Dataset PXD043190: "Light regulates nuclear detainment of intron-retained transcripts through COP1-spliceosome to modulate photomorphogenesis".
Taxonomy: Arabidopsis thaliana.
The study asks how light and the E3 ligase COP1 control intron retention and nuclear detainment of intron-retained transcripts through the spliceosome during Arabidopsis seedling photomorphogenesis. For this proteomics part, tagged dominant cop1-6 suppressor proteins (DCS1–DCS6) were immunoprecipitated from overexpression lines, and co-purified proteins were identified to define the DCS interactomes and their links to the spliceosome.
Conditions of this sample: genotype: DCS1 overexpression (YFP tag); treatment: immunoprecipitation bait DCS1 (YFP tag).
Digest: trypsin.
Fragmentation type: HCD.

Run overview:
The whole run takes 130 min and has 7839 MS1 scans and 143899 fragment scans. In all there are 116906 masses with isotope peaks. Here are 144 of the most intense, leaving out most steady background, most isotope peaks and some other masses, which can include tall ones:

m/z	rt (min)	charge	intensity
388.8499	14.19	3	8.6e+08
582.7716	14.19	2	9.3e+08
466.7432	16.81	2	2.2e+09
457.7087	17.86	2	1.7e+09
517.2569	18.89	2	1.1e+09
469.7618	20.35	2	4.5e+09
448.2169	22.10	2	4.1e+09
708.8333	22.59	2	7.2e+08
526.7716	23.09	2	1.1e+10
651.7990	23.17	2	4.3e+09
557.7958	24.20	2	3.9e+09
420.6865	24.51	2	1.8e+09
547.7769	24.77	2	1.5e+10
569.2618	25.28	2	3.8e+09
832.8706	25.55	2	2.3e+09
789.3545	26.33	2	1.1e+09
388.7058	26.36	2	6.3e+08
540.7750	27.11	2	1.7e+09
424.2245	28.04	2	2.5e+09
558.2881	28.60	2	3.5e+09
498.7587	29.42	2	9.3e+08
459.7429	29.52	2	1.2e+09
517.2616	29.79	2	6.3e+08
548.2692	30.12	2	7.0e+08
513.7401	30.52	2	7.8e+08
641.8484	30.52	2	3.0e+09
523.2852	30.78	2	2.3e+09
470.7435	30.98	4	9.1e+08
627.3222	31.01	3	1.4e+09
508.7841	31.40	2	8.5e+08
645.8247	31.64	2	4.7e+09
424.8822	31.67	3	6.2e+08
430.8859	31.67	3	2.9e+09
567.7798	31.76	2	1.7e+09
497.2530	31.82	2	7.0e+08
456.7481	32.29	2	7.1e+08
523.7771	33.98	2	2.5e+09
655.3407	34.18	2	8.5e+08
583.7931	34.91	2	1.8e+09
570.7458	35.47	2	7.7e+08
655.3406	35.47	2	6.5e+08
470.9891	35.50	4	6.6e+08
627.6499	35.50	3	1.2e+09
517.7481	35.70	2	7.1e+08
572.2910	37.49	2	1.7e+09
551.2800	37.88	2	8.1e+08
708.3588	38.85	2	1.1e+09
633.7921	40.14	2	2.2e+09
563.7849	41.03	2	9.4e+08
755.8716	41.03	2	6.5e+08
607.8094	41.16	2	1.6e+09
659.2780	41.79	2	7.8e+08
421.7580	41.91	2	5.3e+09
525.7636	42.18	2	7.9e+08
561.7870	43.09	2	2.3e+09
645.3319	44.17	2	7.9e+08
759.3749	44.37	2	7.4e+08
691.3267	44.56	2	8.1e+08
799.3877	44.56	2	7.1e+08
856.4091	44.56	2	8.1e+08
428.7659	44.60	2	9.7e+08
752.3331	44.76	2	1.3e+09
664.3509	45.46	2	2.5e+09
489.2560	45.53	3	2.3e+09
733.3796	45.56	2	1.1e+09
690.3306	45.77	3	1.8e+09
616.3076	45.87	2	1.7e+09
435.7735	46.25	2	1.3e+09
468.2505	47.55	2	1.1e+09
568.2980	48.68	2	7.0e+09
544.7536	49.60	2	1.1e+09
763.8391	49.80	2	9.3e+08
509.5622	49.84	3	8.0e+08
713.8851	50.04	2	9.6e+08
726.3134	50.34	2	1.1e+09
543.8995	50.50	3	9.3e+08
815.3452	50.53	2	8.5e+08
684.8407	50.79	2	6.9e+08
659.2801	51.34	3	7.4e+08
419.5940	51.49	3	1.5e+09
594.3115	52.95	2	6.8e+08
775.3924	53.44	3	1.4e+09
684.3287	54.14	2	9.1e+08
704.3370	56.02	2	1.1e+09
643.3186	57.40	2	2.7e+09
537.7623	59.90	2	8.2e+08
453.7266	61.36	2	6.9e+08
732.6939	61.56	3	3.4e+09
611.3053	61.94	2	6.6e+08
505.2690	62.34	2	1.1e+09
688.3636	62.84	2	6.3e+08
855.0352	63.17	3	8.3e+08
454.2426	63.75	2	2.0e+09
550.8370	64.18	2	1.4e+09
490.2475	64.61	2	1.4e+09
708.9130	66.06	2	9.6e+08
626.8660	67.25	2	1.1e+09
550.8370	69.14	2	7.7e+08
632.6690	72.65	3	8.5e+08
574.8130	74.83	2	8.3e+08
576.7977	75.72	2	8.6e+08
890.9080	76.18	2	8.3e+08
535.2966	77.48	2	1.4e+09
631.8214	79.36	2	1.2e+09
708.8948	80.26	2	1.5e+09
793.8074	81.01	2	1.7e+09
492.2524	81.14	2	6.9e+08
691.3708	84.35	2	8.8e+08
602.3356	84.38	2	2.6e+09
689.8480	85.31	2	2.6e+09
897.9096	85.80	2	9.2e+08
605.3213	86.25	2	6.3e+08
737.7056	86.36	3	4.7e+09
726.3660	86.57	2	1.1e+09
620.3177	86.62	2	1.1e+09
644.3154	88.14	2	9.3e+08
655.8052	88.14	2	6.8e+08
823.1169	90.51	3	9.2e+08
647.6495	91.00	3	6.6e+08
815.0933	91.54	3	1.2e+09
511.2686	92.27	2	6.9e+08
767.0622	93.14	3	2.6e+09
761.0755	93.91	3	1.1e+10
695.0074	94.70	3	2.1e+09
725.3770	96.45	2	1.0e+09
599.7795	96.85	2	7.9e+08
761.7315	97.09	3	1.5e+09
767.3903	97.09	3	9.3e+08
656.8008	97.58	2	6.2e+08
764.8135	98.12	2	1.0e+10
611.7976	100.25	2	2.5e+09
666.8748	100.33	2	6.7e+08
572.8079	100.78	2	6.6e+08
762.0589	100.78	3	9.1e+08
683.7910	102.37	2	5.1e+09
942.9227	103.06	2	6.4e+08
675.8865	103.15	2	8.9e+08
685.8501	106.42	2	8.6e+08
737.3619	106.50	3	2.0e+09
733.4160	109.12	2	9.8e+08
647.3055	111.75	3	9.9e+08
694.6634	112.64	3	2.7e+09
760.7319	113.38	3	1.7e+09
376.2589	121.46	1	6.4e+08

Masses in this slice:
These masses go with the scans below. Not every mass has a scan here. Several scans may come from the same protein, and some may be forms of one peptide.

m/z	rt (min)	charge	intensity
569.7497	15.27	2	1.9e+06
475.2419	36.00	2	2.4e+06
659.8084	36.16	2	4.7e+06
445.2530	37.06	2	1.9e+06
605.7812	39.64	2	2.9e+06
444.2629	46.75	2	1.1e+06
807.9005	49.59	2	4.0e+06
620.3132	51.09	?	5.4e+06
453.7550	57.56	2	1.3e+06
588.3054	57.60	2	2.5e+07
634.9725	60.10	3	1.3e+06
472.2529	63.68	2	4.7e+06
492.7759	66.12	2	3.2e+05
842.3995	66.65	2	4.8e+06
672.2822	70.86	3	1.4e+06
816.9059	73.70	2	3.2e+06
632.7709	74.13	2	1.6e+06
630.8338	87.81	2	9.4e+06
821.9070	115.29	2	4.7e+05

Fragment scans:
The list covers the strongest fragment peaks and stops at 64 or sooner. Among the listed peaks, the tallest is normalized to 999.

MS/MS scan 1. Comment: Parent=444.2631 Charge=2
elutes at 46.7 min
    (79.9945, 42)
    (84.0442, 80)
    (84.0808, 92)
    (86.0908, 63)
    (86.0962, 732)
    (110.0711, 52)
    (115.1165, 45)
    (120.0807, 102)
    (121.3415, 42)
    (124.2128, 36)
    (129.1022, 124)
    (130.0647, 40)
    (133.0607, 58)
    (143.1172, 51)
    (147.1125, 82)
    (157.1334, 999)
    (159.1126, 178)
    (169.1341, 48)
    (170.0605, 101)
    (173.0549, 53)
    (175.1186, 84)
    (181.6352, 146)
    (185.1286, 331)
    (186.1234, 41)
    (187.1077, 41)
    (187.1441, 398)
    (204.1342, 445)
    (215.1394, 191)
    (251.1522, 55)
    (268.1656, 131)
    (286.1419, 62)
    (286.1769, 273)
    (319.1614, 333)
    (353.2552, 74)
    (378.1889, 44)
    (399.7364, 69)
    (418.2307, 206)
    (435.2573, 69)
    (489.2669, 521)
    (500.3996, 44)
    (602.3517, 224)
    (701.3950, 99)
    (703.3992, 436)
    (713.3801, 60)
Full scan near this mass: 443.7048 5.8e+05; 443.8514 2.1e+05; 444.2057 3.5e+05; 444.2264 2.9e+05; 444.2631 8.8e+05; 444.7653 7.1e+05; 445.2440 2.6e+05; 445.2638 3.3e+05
Marked peaks: y1 at 147.11 | y2 at 204.13 | y3 at 319.16 | y4 at 418.23 | y5 at 489.27 | y6 at 602.35 | y7 at 703.40 | b2 at 185.13 | b3 at 286.18 | y1-H2O at 129.10 | y2-H2O at 186.12 | y2-NH3 at 187.11 | y8-H2O²⁺ at 399.74 | b3-H2O at 268.17 | a2 at 157.13 | parent-H2O²⁺ at 435.26 | int DG at 173.05 | int LT-CO at 187.14 | int LT at 215.14 | int AVD at 286.14 | K-NH3 immonium at 84.08 | L/I immonium at 86.10
Leading candidate: ALTLAVDGK (0.99)

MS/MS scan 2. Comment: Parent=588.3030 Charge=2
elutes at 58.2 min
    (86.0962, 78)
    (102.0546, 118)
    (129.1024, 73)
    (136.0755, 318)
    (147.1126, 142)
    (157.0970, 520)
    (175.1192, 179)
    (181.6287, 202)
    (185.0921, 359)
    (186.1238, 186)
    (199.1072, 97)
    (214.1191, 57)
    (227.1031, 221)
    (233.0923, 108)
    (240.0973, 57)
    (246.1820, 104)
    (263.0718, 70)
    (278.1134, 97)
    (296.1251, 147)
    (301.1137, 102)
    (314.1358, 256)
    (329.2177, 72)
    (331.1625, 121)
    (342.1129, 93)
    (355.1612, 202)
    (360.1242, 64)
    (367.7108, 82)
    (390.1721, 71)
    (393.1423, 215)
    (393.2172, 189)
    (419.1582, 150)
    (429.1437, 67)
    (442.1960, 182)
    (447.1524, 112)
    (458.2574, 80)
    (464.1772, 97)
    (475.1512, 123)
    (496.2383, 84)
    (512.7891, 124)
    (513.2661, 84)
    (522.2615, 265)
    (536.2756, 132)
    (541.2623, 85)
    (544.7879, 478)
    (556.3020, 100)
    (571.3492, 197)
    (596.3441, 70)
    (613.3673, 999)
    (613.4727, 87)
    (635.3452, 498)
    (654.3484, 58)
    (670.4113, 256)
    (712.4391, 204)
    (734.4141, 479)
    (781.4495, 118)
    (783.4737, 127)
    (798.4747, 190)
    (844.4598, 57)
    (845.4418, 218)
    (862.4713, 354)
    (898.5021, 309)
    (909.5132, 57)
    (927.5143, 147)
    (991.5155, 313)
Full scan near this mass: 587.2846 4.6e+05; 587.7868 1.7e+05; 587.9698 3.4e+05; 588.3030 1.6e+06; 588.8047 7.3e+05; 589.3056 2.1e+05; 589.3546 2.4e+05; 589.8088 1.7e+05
Marked peaks: y1 at 147.11 | y2 at 246.18 | y3 at 393.22 | y4 at 522.26 | y5 at 635.35 | y6 at 734.41 | y6²⁺ at 367.71 | y7 at 862.47 | y8 at 991.52 | y9²⁺ at 544.79 | b2 at 185.09 | b3 at 314.14 | b4 at 442.20 | b5 at 541.26 | b6 at 654.35 | y1-H2O at 129.10 | y3-CH4SO at 329.22 | y5-CH4SO at 571.35 | y6-CH4SO at 670.41 | y7-CH4SO at 798.47 | y7-H2O at 844.46 | y7-NH3 at 845.44 | y8-CH4SO at 927.51 | y9-CH4SO²⁺ at 512.79 | y9-NH3²⁺ at 536.28 | b3-H2O at 296.13 | a2 at 157.10 | a5 at 513.27 | parent-CH4SO²⁺ at 556.30 | int PE-CO at 199.11 | int PE at 227.10 | int PEQ at 355.16 | int LEM(ox) at 390.17 | L/I immonium at 86.10 | E immonium at 102.05
Leading candidate: SPEQVLEM(ox)VK (0.99)

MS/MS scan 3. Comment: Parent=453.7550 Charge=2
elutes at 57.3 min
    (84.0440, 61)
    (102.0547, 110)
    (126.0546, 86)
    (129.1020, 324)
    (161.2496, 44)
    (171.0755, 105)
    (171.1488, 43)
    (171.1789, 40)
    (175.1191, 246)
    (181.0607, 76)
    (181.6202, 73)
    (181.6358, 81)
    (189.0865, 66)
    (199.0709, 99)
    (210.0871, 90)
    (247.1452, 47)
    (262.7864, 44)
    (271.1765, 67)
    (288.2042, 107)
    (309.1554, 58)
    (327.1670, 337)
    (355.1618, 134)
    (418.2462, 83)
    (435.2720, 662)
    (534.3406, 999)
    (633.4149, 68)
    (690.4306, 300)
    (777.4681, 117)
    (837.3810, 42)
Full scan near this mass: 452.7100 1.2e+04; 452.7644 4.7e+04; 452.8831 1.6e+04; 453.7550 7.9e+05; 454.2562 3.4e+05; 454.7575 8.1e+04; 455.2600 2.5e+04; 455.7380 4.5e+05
Marked peaks: y1 at 175.12 | y2 at 288.20 | y3 at 435.27 | y4 at 534.34 | y5 at 633.41 | y6 at 690.43 | y7 at 777.47 | y2-NH3 at 271.18 | y3-NH3 at 418.25 | b2-H2O at 199.07 | b4-H2O at 355.16 | a1 at 102.05 | a2 at 189.09 | int VF at 247.15 | E-H2O immonium at 84.04
Leading candidate: ESGVVFLR (0.99)

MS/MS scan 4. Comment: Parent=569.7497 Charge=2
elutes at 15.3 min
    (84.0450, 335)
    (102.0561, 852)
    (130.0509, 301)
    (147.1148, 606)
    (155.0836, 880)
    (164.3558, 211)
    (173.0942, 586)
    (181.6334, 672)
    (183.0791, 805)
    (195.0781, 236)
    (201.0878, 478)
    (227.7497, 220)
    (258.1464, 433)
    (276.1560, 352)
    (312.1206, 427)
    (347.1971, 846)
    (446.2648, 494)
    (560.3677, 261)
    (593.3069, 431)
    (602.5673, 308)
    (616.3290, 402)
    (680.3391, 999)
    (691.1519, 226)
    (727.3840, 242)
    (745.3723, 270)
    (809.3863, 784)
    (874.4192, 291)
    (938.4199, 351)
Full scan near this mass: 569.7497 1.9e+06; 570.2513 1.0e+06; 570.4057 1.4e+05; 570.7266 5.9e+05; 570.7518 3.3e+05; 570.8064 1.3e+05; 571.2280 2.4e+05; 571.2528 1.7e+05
Marked peaks: y1 at 147.11 | y2 at 276.16 | y3 at 347.20 | y4 at 446.26 | y5 at 593.31 | y6 at 680.34 | y7 at 809.39 | y8 at 938.42 | b2 at 201.09 | y2-H2O at 258.15 | b2-H2O at 183.08 | b3-H2O at 312.12 | a1 at 102.06 | a2 at 173.09 | E-H2O immonium at 84.05
Leading candidate: EAEESM(ox)VAEK (0.99)

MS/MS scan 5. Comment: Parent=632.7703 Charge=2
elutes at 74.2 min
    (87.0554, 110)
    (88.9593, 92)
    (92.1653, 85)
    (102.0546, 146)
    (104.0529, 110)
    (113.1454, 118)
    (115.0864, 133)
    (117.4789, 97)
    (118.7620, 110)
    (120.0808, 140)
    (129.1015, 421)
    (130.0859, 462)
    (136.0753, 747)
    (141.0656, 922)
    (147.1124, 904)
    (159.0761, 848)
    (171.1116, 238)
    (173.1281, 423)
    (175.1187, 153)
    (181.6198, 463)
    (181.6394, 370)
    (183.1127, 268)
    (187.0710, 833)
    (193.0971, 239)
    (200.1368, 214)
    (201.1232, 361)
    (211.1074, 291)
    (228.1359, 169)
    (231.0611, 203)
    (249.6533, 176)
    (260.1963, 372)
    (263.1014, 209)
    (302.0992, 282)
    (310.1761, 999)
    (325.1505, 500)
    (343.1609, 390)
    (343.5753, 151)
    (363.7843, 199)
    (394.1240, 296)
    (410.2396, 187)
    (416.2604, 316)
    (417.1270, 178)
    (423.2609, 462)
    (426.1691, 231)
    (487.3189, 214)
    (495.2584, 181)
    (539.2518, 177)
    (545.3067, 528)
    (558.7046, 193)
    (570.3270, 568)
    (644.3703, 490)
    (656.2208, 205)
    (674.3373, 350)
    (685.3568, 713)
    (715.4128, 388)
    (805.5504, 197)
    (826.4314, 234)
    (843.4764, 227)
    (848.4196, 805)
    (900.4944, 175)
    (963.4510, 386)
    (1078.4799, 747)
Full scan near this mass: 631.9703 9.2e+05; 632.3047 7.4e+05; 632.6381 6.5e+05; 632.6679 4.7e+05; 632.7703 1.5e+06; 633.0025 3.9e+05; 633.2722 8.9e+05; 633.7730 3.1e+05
Marked peaks: y1 at 147.11 | y2 at 310.18 | y3 at 423.26 | y4 at 570.33 | y5 at 685.36 | y6 at 848.42 | y7 at 963.45 | y8 at 1078.48 | b2 at 187.07 | b3 at 302.10 | b4 at 417.13 | y1-H2O at 129.10 | y1-NH3 at 130.09 | a2 at 159.08 | int DD at 231.06 | int DF at 263.10 | int DDY at 394.12 | int YDF at 426.17 | int YDFL at 539.25 | F immonium at 120.08 | Y immonium at 136.08
Leading candidate: ADDDYDFLYK (0.99)

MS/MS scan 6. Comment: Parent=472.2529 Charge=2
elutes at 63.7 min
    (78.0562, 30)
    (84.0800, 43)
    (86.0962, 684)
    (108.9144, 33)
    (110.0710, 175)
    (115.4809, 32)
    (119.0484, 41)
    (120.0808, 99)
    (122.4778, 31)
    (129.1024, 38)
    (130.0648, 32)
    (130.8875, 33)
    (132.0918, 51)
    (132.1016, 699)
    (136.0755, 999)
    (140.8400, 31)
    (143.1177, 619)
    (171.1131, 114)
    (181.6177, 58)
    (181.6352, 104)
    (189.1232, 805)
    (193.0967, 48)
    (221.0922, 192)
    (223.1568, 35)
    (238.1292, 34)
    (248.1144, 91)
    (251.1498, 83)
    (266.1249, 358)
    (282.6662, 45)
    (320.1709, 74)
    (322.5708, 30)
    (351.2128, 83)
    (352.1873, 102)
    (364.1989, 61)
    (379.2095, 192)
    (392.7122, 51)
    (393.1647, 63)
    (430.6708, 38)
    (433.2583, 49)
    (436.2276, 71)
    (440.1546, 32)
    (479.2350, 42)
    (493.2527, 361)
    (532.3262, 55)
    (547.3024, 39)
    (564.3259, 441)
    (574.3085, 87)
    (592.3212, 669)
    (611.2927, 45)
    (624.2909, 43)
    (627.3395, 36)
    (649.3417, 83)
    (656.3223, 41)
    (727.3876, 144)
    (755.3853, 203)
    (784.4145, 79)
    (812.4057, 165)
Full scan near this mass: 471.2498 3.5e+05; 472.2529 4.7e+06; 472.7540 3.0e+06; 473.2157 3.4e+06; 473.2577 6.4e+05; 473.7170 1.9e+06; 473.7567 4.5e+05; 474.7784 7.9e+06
Marked peaks: y1 at 132.10 | y2 at 189.12 | y3 at 352.19 | b3 at 266.12 | b4 at 379.21 | b5 at 436.23 | b6 at 493.25 | b7 at 592.32 | b8 at 755.39 | b9 at 812.41 | y2-H2O at 171.11 | b3-H2O at 248.11 | b7-H2O at 574.31 | a3 at 238.13 | a4 at 351.21 | a7 at 564.33 | a8 at 727.39 | a9 at 784.41 | int YG-CO at 193.10 | int YG at 221.09 | int HL-CO at 223.16 | int HL at 251.15 | L/I immonium at 86.10 | H immonium at 110.07 | Y immonium at 136.08
Leading candidate: GAHLGGVYGL (0.99)

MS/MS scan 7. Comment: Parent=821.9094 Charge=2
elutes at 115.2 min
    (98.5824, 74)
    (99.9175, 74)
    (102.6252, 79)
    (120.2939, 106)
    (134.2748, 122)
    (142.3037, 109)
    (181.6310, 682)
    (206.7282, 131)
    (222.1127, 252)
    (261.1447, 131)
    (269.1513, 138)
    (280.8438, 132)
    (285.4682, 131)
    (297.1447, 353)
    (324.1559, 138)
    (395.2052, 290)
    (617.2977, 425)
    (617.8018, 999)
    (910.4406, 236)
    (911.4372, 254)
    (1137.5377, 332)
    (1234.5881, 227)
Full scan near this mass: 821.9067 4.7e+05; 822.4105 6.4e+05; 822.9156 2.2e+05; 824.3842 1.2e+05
Marked peaks: no assignments
Leading candidate: none found

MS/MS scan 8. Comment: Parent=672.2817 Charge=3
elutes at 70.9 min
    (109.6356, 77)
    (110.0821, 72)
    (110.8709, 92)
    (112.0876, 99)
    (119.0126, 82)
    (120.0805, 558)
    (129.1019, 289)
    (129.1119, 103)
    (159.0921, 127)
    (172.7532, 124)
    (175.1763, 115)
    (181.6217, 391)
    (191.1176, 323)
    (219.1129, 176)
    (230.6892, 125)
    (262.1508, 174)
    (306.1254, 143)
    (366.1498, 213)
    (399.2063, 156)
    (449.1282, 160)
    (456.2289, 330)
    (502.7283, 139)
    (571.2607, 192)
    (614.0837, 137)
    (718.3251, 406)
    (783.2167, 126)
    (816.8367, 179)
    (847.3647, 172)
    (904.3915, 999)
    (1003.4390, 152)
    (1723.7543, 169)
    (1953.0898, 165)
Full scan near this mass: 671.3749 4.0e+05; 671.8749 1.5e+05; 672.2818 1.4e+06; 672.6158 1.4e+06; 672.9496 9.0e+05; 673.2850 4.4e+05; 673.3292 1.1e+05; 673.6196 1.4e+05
Marked peaks: y2 at 262.15 | y3 at 399.21 | y4 at 456.23 | y5 at 571.26 | y6 at 718.33 | y7 at 847.36 | y8 at 904.39 | b2 at 219.11 | b3 at 366.15 | y15-NH3²⁺ at 816.84 | a2 at 191.12 | R-NH3 immonium at 112.09 | F immonium at 120.08 | R immonium at 129.11 | W immonium at 159.09
Leading candidate: AFM(ox)WDSGSNVGEFDGHSR (0.99)

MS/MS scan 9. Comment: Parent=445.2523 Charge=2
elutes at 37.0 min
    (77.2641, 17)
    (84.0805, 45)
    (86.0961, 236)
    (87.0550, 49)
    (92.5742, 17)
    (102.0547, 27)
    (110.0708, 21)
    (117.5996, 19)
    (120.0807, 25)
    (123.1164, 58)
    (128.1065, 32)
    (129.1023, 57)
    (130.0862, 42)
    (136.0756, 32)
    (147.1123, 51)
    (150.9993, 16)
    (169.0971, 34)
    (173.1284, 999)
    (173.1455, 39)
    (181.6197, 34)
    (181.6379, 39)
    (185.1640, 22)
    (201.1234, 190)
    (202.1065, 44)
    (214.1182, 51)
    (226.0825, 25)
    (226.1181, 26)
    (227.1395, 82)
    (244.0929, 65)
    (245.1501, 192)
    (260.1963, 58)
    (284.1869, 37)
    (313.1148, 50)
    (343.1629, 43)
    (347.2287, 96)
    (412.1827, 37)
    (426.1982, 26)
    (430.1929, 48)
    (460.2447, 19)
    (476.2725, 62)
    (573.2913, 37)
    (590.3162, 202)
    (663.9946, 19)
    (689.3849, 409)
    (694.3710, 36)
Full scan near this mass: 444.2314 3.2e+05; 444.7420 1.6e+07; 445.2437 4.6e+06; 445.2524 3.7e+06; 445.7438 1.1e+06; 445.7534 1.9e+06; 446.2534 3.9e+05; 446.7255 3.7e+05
Marked peaks: y1 at 147.11 | y2 at 260.20 | y3 at 347.23 | y4 at 476.27 | y5 at 590.32 | y6 at 689.38 | b2 at 201.12 | y1-H2O at 129.10 | y1-NH3 at 130.09 | y5-NH3 at 573.29 | a2 at 173.13 | int VN at 214.12 | int NE-H2O at 226.08 | int NE at 244.09 | int VNE at 343.16 | int VNES at 430.19 | K-NH3 immonium at 84.08 | L/I immonium at 86.10 | N immonium at 87.06 | E immonium at 102.05
Leading candidate: SLVNESLK (0.99)

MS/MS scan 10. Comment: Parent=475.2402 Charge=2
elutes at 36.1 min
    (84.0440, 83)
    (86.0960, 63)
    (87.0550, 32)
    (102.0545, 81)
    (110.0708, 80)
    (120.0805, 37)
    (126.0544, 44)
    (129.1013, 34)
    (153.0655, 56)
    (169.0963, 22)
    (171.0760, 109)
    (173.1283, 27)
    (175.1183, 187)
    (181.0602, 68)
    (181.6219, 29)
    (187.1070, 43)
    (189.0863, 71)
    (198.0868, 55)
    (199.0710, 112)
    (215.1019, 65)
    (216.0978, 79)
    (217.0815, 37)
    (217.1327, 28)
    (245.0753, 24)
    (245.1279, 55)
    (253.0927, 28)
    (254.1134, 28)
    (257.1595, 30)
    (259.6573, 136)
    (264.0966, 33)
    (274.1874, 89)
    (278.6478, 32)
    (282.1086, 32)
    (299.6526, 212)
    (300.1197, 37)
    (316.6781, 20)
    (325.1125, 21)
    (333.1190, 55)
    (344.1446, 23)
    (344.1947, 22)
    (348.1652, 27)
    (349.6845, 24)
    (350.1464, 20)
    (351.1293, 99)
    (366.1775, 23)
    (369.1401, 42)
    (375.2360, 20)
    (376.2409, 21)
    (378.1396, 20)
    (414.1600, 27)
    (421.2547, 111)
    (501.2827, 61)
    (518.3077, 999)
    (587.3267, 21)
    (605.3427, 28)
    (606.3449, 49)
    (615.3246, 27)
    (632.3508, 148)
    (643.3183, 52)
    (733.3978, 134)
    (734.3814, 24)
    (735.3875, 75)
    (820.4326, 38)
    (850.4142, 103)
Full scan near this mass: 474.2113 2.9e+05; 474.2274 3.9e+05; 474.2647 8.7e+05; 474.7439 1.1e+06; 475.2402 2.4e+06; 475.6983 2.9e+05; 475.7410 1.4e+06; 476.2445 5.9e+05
Marked peaks: y1 at 175.12 | y2 at 274.19 | y3 at 421.25 | y4 at 518.31 | y4²⁺ at 259.66 | y5 at 632.35 | y5²⁺ at 316.68 | y6 at 733.40 | y7 at 820.43 | b2 at 217.08 | y2-NH3 at 257.16 | y4-NH3 at 501.28 | y5-NH3 at 615.32 | b2-H2O at 199.07 | b3-H2O at 300.12 | b4-H2O at 414.16 | a1 at 102.05 | a2 at 189.09 | int TN-H2O at 198.09 | int TN at 216.10 | int PF-CO at 217.13 | int PF at 245.13 | int PFV at 344.19 | E-H2O immonium at 84.04 | N immonium at 87.06 | F immonium at 120.08
Leading candidate: ESTNPFVR (0.99)

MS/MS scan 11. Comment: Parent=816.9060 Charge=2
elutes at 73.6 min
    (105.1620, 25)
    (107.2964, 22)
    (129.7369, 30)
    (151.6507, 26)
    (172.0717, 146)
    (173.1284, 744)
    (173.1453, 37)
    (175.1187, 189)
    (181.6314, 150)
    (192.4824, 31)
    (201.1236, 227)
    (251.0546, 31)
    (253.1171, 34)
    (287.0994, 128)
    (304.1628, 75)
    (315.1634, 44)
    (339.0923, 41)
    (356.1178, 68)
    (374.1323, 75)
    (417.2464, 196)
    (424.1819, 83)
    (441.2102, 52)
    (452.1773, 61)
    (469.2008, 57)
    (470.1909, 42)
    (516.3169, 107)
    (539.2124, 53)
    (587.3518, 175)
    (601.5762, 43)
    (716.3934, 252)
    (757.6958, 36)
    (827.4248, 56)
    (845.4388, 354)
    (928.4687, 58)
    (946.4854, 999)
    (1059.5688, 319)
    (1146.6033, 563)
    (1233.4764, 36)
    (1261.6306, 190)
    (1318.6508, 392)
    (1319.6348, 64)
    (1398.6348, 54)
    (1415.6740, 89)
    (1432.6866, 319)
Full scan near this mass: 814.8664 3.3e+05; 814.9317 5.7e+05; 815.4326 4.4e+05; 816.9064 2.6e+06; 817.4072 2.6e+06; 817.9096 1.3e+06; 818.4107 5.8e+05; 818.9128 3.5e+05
Marked peaks: y1 at 175.12 | y2 at 304.16 | y3 at 417.25 | y4 at 516.32 | y5 at 587.35 | y6 at 716.39 | y7 at 845.44 | y8 at 946.49 | y9 at 1059.57 | y10 at 1146.60 | y11 at 1261.63 | y12 at 1318.65 | y13 at 1432.69 | b2 at 201.12 | b3 at 315.16 | y7-H2O at 827.42 | y8-H2O at 928.47 | y13-NH3 at 1415.67 | b5-H2O at 469.20 | b5-NH3 at 470.19 | a2 at 173.13 | int NG at 172.07 | int NGD at 287.10 | int NGDS at 374.13
Leading candidate: SINGDSLTEEAVLER (0.99)

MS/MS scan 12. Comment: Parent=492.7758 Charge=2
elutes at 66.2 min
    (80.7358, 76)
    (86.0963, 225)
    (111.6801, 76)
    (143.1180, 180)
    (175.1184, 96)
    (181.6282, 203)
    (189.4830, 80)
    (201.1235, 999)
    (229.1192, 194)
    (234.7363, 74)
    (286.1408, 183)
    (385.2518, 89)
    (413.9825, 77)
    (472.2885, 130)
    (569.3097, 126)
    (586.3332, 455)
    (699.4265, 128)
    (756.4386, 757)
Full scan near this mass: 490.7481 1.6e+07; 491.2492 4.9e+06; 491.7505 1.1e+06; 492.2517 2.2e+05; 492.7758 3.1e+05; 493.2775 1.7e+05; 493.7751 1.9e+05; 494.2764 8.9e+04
Marked peaks: y1 at 175.12 | y4 at 472.29 | y5 at 586.33 | y7 at 756.44 | b2 at 229.12 | b3 at 286.14 | y5-NH3 at 569.31 | a2 at 201.12 | L/I immonium at 86.10
Leading candidate: DLGLNSPLR (0.99)

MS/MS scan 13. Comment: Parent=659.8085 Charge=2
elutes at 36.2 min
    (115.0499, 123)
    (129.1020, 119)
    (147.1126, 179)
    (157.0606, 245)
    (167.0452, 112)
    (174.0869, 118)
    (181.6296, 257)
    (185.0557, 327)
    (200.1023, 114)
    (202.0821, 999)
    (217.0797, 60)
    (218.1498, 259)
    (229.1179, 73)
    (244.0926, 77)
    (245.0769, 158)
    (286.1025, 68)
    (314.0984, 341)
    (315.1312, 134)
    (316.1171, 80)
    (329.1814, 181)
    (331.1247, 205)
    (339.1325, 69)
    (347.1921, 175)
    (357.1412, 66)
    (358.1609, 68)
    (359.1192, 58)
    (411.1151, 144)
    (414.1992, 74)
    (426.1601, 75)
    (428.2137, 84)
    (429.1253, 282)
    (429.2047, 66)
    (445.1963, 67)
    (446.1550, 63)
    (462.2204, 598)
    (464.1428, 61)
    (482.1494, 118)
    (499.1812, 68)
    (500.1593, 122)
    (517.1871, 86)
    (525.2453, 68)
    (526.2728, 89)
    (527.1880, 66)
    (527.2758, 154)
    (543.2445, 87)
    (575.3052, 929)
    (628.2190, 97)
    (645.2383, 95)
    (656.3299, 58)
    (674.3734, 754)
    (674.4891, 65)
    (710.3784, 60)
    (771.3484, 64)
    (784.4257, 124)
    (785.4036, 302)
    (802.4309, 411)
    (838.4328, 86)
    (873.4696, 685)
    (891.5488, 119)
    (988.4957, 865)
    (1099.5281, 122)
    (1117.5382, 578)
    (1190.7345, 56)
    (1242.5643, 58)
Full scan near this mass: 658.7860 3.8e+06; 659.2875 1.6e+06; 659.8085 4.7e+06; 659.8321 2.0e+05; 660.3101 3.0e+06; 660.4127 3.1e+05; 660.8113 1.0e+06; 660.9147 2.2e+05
Marked peaks: y1 at 147.11 | y2 at 218.15 | y3 at 347.19 | y4 at 462.22 | y5 at 575.31 | y6 at 674.37 | y7 at 802.43 | y8 at 873.47 | y9 at 988.50 | y10 at 1117.54 | b2 at 202.08 | b3 at 331.12 | b4 at 446.16 | b5 at 517.19 | y1-H2O at 129.10 | y3-H2O at 329.18 | y4-NH3 at 445.20 | y7-H2O at 784.43 | y7-NH3 at 785.40 | y10-H2O at 1099.53 | b2-NH3 at 185.06 | b3-NH3 at 314.10 | b4-NH3 at 429.13 | b5-H2O at 499.18 | b5-NH3 at 500.16 | b6-NH3 at 628.22 | a2 at 174.09 | int AQ at 200.10 | int LD at 229.12 | int NE at 244.09 | int ED at 245.08 | int DAQ at 315.13 | int LDE at 358.16 | int NED at 359.12 | int DAQV at 414.20
Leading candidate: SNEDAQVLDEAK (0.99)

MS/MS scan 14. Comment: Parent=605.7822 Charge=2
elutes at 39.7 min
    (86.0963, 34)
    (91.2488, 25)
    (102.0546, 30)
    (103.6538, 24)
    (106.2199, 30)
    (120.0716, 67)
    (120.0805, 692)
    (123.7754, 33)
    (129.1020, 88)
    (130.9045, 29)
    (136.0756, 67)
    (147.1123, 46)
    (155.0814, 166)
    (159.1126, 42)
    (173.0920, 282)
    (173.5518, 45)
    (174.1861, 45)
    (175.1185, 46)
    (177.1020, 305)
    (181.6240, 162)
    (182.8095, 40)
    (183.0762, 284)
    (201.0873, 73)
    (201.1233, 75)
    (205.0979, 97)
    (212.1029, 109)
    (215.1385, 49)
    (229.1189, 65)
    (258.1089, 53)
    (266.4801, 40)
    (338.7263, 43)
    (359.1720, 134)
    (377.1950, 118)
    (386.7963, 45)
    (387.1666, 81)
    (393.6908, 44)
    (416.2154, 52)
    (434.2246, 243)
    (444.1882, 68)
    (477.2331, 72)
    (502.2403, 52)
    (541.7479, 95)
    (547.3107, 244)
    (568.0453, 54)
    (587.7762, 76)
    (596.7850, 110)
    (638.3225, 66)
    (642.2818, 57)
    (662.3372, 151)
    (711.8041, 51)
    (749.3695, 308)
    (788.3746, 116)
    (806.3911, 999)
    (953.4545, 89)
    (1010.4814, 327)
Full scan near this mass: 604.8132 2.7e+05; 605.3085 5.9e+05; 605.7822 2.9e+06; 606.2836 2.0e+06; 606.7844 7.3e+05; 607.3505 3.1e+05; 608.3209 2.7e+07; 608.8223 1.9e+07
Marked peaks: no assignments
Leading candidate: no reliable match

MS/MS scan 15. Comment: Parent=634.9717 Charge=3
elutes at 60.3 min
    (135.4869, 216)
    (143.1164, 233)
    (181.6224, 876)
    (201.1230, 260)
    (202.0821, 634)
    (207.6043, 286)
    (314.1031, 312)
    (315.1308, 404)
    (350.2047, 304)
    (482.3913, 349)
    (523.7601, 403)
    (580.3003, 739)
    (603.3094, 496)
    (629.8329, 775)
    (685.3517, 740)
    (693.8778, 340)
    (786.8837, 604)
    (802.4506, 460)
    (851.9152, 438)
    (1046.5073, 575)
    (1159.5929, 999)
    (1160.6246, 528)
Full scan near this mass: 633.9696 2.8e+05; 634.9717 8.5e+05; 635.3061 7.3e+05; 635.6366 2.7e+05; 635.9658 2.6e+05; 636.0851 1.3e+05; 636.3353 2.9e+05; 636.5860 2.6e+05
Against scan 13, the neutral mass is about 584.29 Da heavier. Recurring here: that scan's b2. Moved by the same mass: that scan's y2 to 802.45 (y7 here), y4 to 1046.51 (y9 here), y5 to 1159.59 (y10 here).
Marked peaks: y5 at 603.31 | y7 at 802.45 | y9 at 1046.51 | y9²⁺ at 523.76 | y10 at 1159.59 | y10²⁺ at 580.30 | y11²⁺ at 629.83 | y14²⁺ at 786.88 | b2 at 202.08 | y12-NH3²⁺ at 685.35 | b3-NH3 at 314.10 | int DAQ at 315.13
Leading candidate: SNEDAQVLDEAKEEAVR (0.99)

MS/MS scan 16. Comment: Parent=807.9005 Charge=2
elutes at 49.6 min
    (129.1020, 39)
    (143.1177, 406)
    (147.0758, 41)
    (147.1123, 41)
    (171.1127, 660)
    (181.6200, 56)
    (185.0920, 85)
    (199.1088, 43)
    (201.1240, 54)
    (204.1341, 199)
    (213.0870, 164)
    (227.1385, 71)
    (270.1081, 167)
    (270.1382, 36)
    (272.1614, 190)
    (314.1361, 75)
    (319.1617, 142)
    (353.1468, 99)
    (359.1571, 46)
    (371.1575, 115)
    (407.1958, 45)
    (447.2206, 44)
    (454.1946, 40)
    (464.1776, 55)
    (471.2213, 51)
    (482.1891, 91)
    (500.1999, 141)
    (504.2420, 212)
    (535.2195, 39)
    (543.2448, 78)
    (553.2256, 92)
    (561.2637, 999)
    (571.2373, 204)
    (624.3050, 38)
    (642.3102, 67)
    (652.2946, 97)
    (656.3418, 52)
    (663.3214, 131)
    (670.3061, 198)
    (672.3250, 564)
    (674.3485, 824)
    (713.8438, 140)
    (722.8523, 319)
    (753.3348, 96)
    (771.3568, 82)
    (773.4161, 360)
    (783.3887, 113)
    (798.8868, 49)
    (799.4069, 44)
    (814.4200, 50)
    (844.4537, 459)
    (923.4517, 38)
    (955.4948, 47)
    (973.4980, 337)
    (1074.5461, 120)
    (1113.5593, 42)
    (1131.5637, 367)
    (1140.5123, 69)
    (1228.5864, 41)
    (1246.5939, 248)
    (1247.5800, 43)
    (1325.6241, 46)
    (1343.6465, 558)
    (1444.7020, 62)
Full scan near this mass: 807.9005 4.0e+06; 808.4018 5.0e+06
Marked peaks: y1 at 147.11 | y2 at 204.13 | y3 at 319.16 | y4 at 447.22 | y5 at 504.24 | y6 at 561.26 | y7 at 674.35 | y8 at 773.42 | y9 at 844.45 | y10 at 973.50 | y11 at 1074.55 | y12 at 1131.56 | y13 at 1246.59 | y14 at 1343.65 | y14²⁺ at 672.33 | y15 at 1444.70 | y15²⁺ at 722.85 | b2 at 171.11 | b3 at 272.16 | b7 at 642.31 | b8 at 771.36 | y1-H2O at 129.10 | y7-H2O at 656.34 | y10-H2O at 955.49 | y12-H2O at 1113.56 | y13-H2O at 1228.59 | y14-H2O at 1325.62 | y14-H2O²⁺ at 663.32 | y15-H2O²⁺ at 713.84 | b7-H2O at 624.31 | b8-H2O at 753.33 | b10-H2O at 923.45 | a2 at 143.12 | int PD-CO at 185.09 | int TP at 199.11 | int VT at 201.12 | int PD at 213.09 | int PDG at 270.11 | int TPD at 314.14 | int GTEA at 359.16 | int TPDG at 371.16 | int PDGTE at 500.20 | int PDGTEA at 571.24
Leading candidate: AVTPDGTEAVIGGQDGK (0.99)

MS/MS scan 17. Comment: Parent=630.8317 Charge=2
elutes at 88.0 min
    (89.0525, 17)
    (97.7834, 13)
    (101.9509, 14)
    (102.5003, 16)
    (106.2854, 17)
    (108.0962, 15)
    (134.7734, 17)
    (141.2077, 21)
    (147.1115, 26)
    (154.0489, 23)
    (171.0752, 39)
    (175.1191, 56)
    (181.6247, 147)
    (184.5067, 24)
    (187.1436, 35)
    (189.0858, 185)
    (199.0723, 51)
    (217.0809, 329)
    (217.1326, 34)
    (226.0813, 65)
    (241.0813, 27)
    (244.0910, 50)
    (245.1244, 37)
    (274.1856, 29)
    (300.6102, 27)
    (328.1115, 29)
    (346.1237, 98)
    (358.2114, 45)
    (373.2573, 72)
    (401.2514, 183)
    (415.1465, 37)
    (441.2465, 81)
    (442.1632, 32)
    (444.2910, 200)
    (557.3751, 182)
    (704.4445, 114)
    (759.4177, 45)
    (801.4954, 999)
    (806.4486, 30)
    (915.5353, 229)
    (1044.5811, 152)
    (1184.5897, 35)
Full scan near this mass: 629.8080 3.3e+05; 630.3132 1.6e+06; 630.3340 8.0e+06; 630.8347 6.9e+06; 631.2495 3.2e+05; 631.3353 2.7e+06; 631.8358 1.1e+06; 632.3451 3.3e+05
Marked peaks: y1 at 175.12 | y2 at 274.19 | y3 at 373.26 | y4 at 444.29 | y5 at 557.38 | y6 at 704.44 | y7 at 801.50 | y7²⁺ at 401.25 | y8 at 915.54 | y9 at 1044.58 | b2 at 217.08 | b3 at 346.12 | b2-H2O at 199.07 | b3-H2O at 328.11 | a2 at 189.09 | int EN-H2O at 226.08 | int EN at 244.09 | int PFL at 358.21
Leading candidate: SEENPFLAVVR (0.99)

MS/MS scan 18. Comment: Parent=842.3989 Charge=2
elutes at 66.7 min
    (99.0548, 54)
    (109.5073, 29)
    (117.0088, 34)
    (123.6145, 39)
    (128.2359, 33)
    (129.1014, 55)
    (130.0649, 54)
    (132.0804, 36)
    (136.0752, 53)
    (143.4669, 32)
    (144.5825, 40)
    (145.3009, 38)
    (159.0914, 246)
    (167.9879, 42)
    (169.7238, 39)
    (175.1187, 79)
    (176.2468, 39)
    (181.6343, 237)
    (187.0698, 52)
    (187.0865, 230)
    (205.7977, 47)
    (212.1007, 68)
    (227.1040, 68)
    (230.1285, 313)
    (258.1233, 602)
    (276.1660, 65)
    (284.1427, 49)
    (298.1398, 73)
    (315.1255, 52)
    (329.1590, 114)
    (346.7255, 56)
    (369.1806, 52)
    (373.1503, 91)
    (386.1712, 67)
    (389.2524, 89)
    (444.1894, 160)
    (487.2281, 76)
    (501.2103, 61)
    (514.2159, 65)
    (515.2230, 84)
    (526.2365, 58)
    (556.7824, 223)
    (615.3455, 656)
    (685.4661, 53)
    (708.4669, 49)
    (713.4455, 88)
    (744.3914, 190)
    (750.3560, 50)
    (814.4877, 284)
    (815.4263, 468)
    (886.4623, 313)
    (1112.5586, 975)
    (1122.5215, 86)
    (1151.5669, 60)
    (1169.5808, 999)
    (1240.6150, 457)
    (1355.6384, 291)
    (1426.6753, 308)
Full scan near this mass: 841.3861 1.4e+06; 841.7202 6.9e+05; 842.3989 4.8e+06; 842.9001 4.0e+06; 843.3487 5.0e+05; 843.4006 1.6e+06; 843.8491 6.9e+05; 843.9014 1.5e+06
Marked peaks: y1 at 175.12 | y2 at 276.17 | y3 at 389.25 | y5 at 615.35 | y6 at 744.39 | y7 at 815.43 | y8 at 886.46 | y10 at 1112.56 | y10²⁺ at 556.78 | y11 at 1169.58 | y12 at 1240.62 | y13 at 1355.64 | y14 at 1426.68 | b2 at 258.12 | b3 at 329.16 | b4 at 444.19 | b5 at 515.22 | y11-H2O at 1151.57 | a2 at 230.13 | a5 at 487.23 | int AD at 187.07 | int PE at 227.10 | int PEA at 298.14 | int WAD at 373.15 | W immonium at 159.09
Leading candidate: AWADAGPEAAEPEITR (0.99)

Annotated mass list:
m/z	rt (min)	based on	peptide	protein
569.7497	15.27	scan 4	EAEESM(ox)VAEK	F14P3.15
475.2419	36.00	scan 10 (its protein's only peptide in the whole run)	ESTNPFVR	SYP32 (rests on one peptide)
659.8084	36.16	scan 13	SNEDAQVLDEAK	F14P3.15
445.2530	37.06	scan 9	SLVNESLK	F14P3.15
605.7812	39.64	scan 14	unassigned	-
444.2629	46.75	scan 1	ALTLAVDGK	F14P3.15
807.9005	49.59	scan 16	AVTPDGTEAVIGGQDGK	AIP1-2
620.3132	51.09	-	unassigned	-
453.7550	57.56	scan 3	ESGVVFLR	AIP1-2
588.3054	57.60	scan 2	SPEQVLEM(ox)VK	F14P3.15
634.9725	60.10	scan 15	SNEDAQVLDEAKEEAVR	F14P3.15
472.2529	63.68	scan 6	GAHLGGVYGL	AIP1-2
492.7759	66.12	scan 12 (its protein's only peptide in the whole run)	DLGLNSPLR	HSL1 (rests on one peptide)
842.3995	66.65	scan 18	AWADAGPEAAEPEITR	F14P3.15
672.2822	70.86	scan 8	AFM(ox)WDSGSNVGEFDGHSR	AIP1-2
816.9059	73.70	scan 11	SINGDSLTEEAVLER	AIP1-2
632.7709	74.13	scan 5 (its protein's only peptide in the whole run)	ADDDYDFLYK	RABA1G (rests on one peptide)
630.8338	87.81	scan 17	SEENPFLAVVR	F14P3.15
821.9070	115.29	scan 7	unassigned	-

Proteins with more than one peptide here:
- Scans 1, 2, 4, 9, 13, 15, 17 and 18: 8 peptides of Eukaryotic translation initiation factor 3 subunit M (F14P3.15, Q8W4A0). These scans cover residues 8-18, 24-39, 43-52, 92-101, 142-150, 192-199 and 209-225 of its 417 residues.
- Scans 3, 6, 8, 11 and 16: 5 peptides of Actin-interacting protein 1-2 (AIP1-2, Q9LV35). These scans cover residues 128-145, 429-436, 454-470, 475-489 and 575-584 of its 609 residues.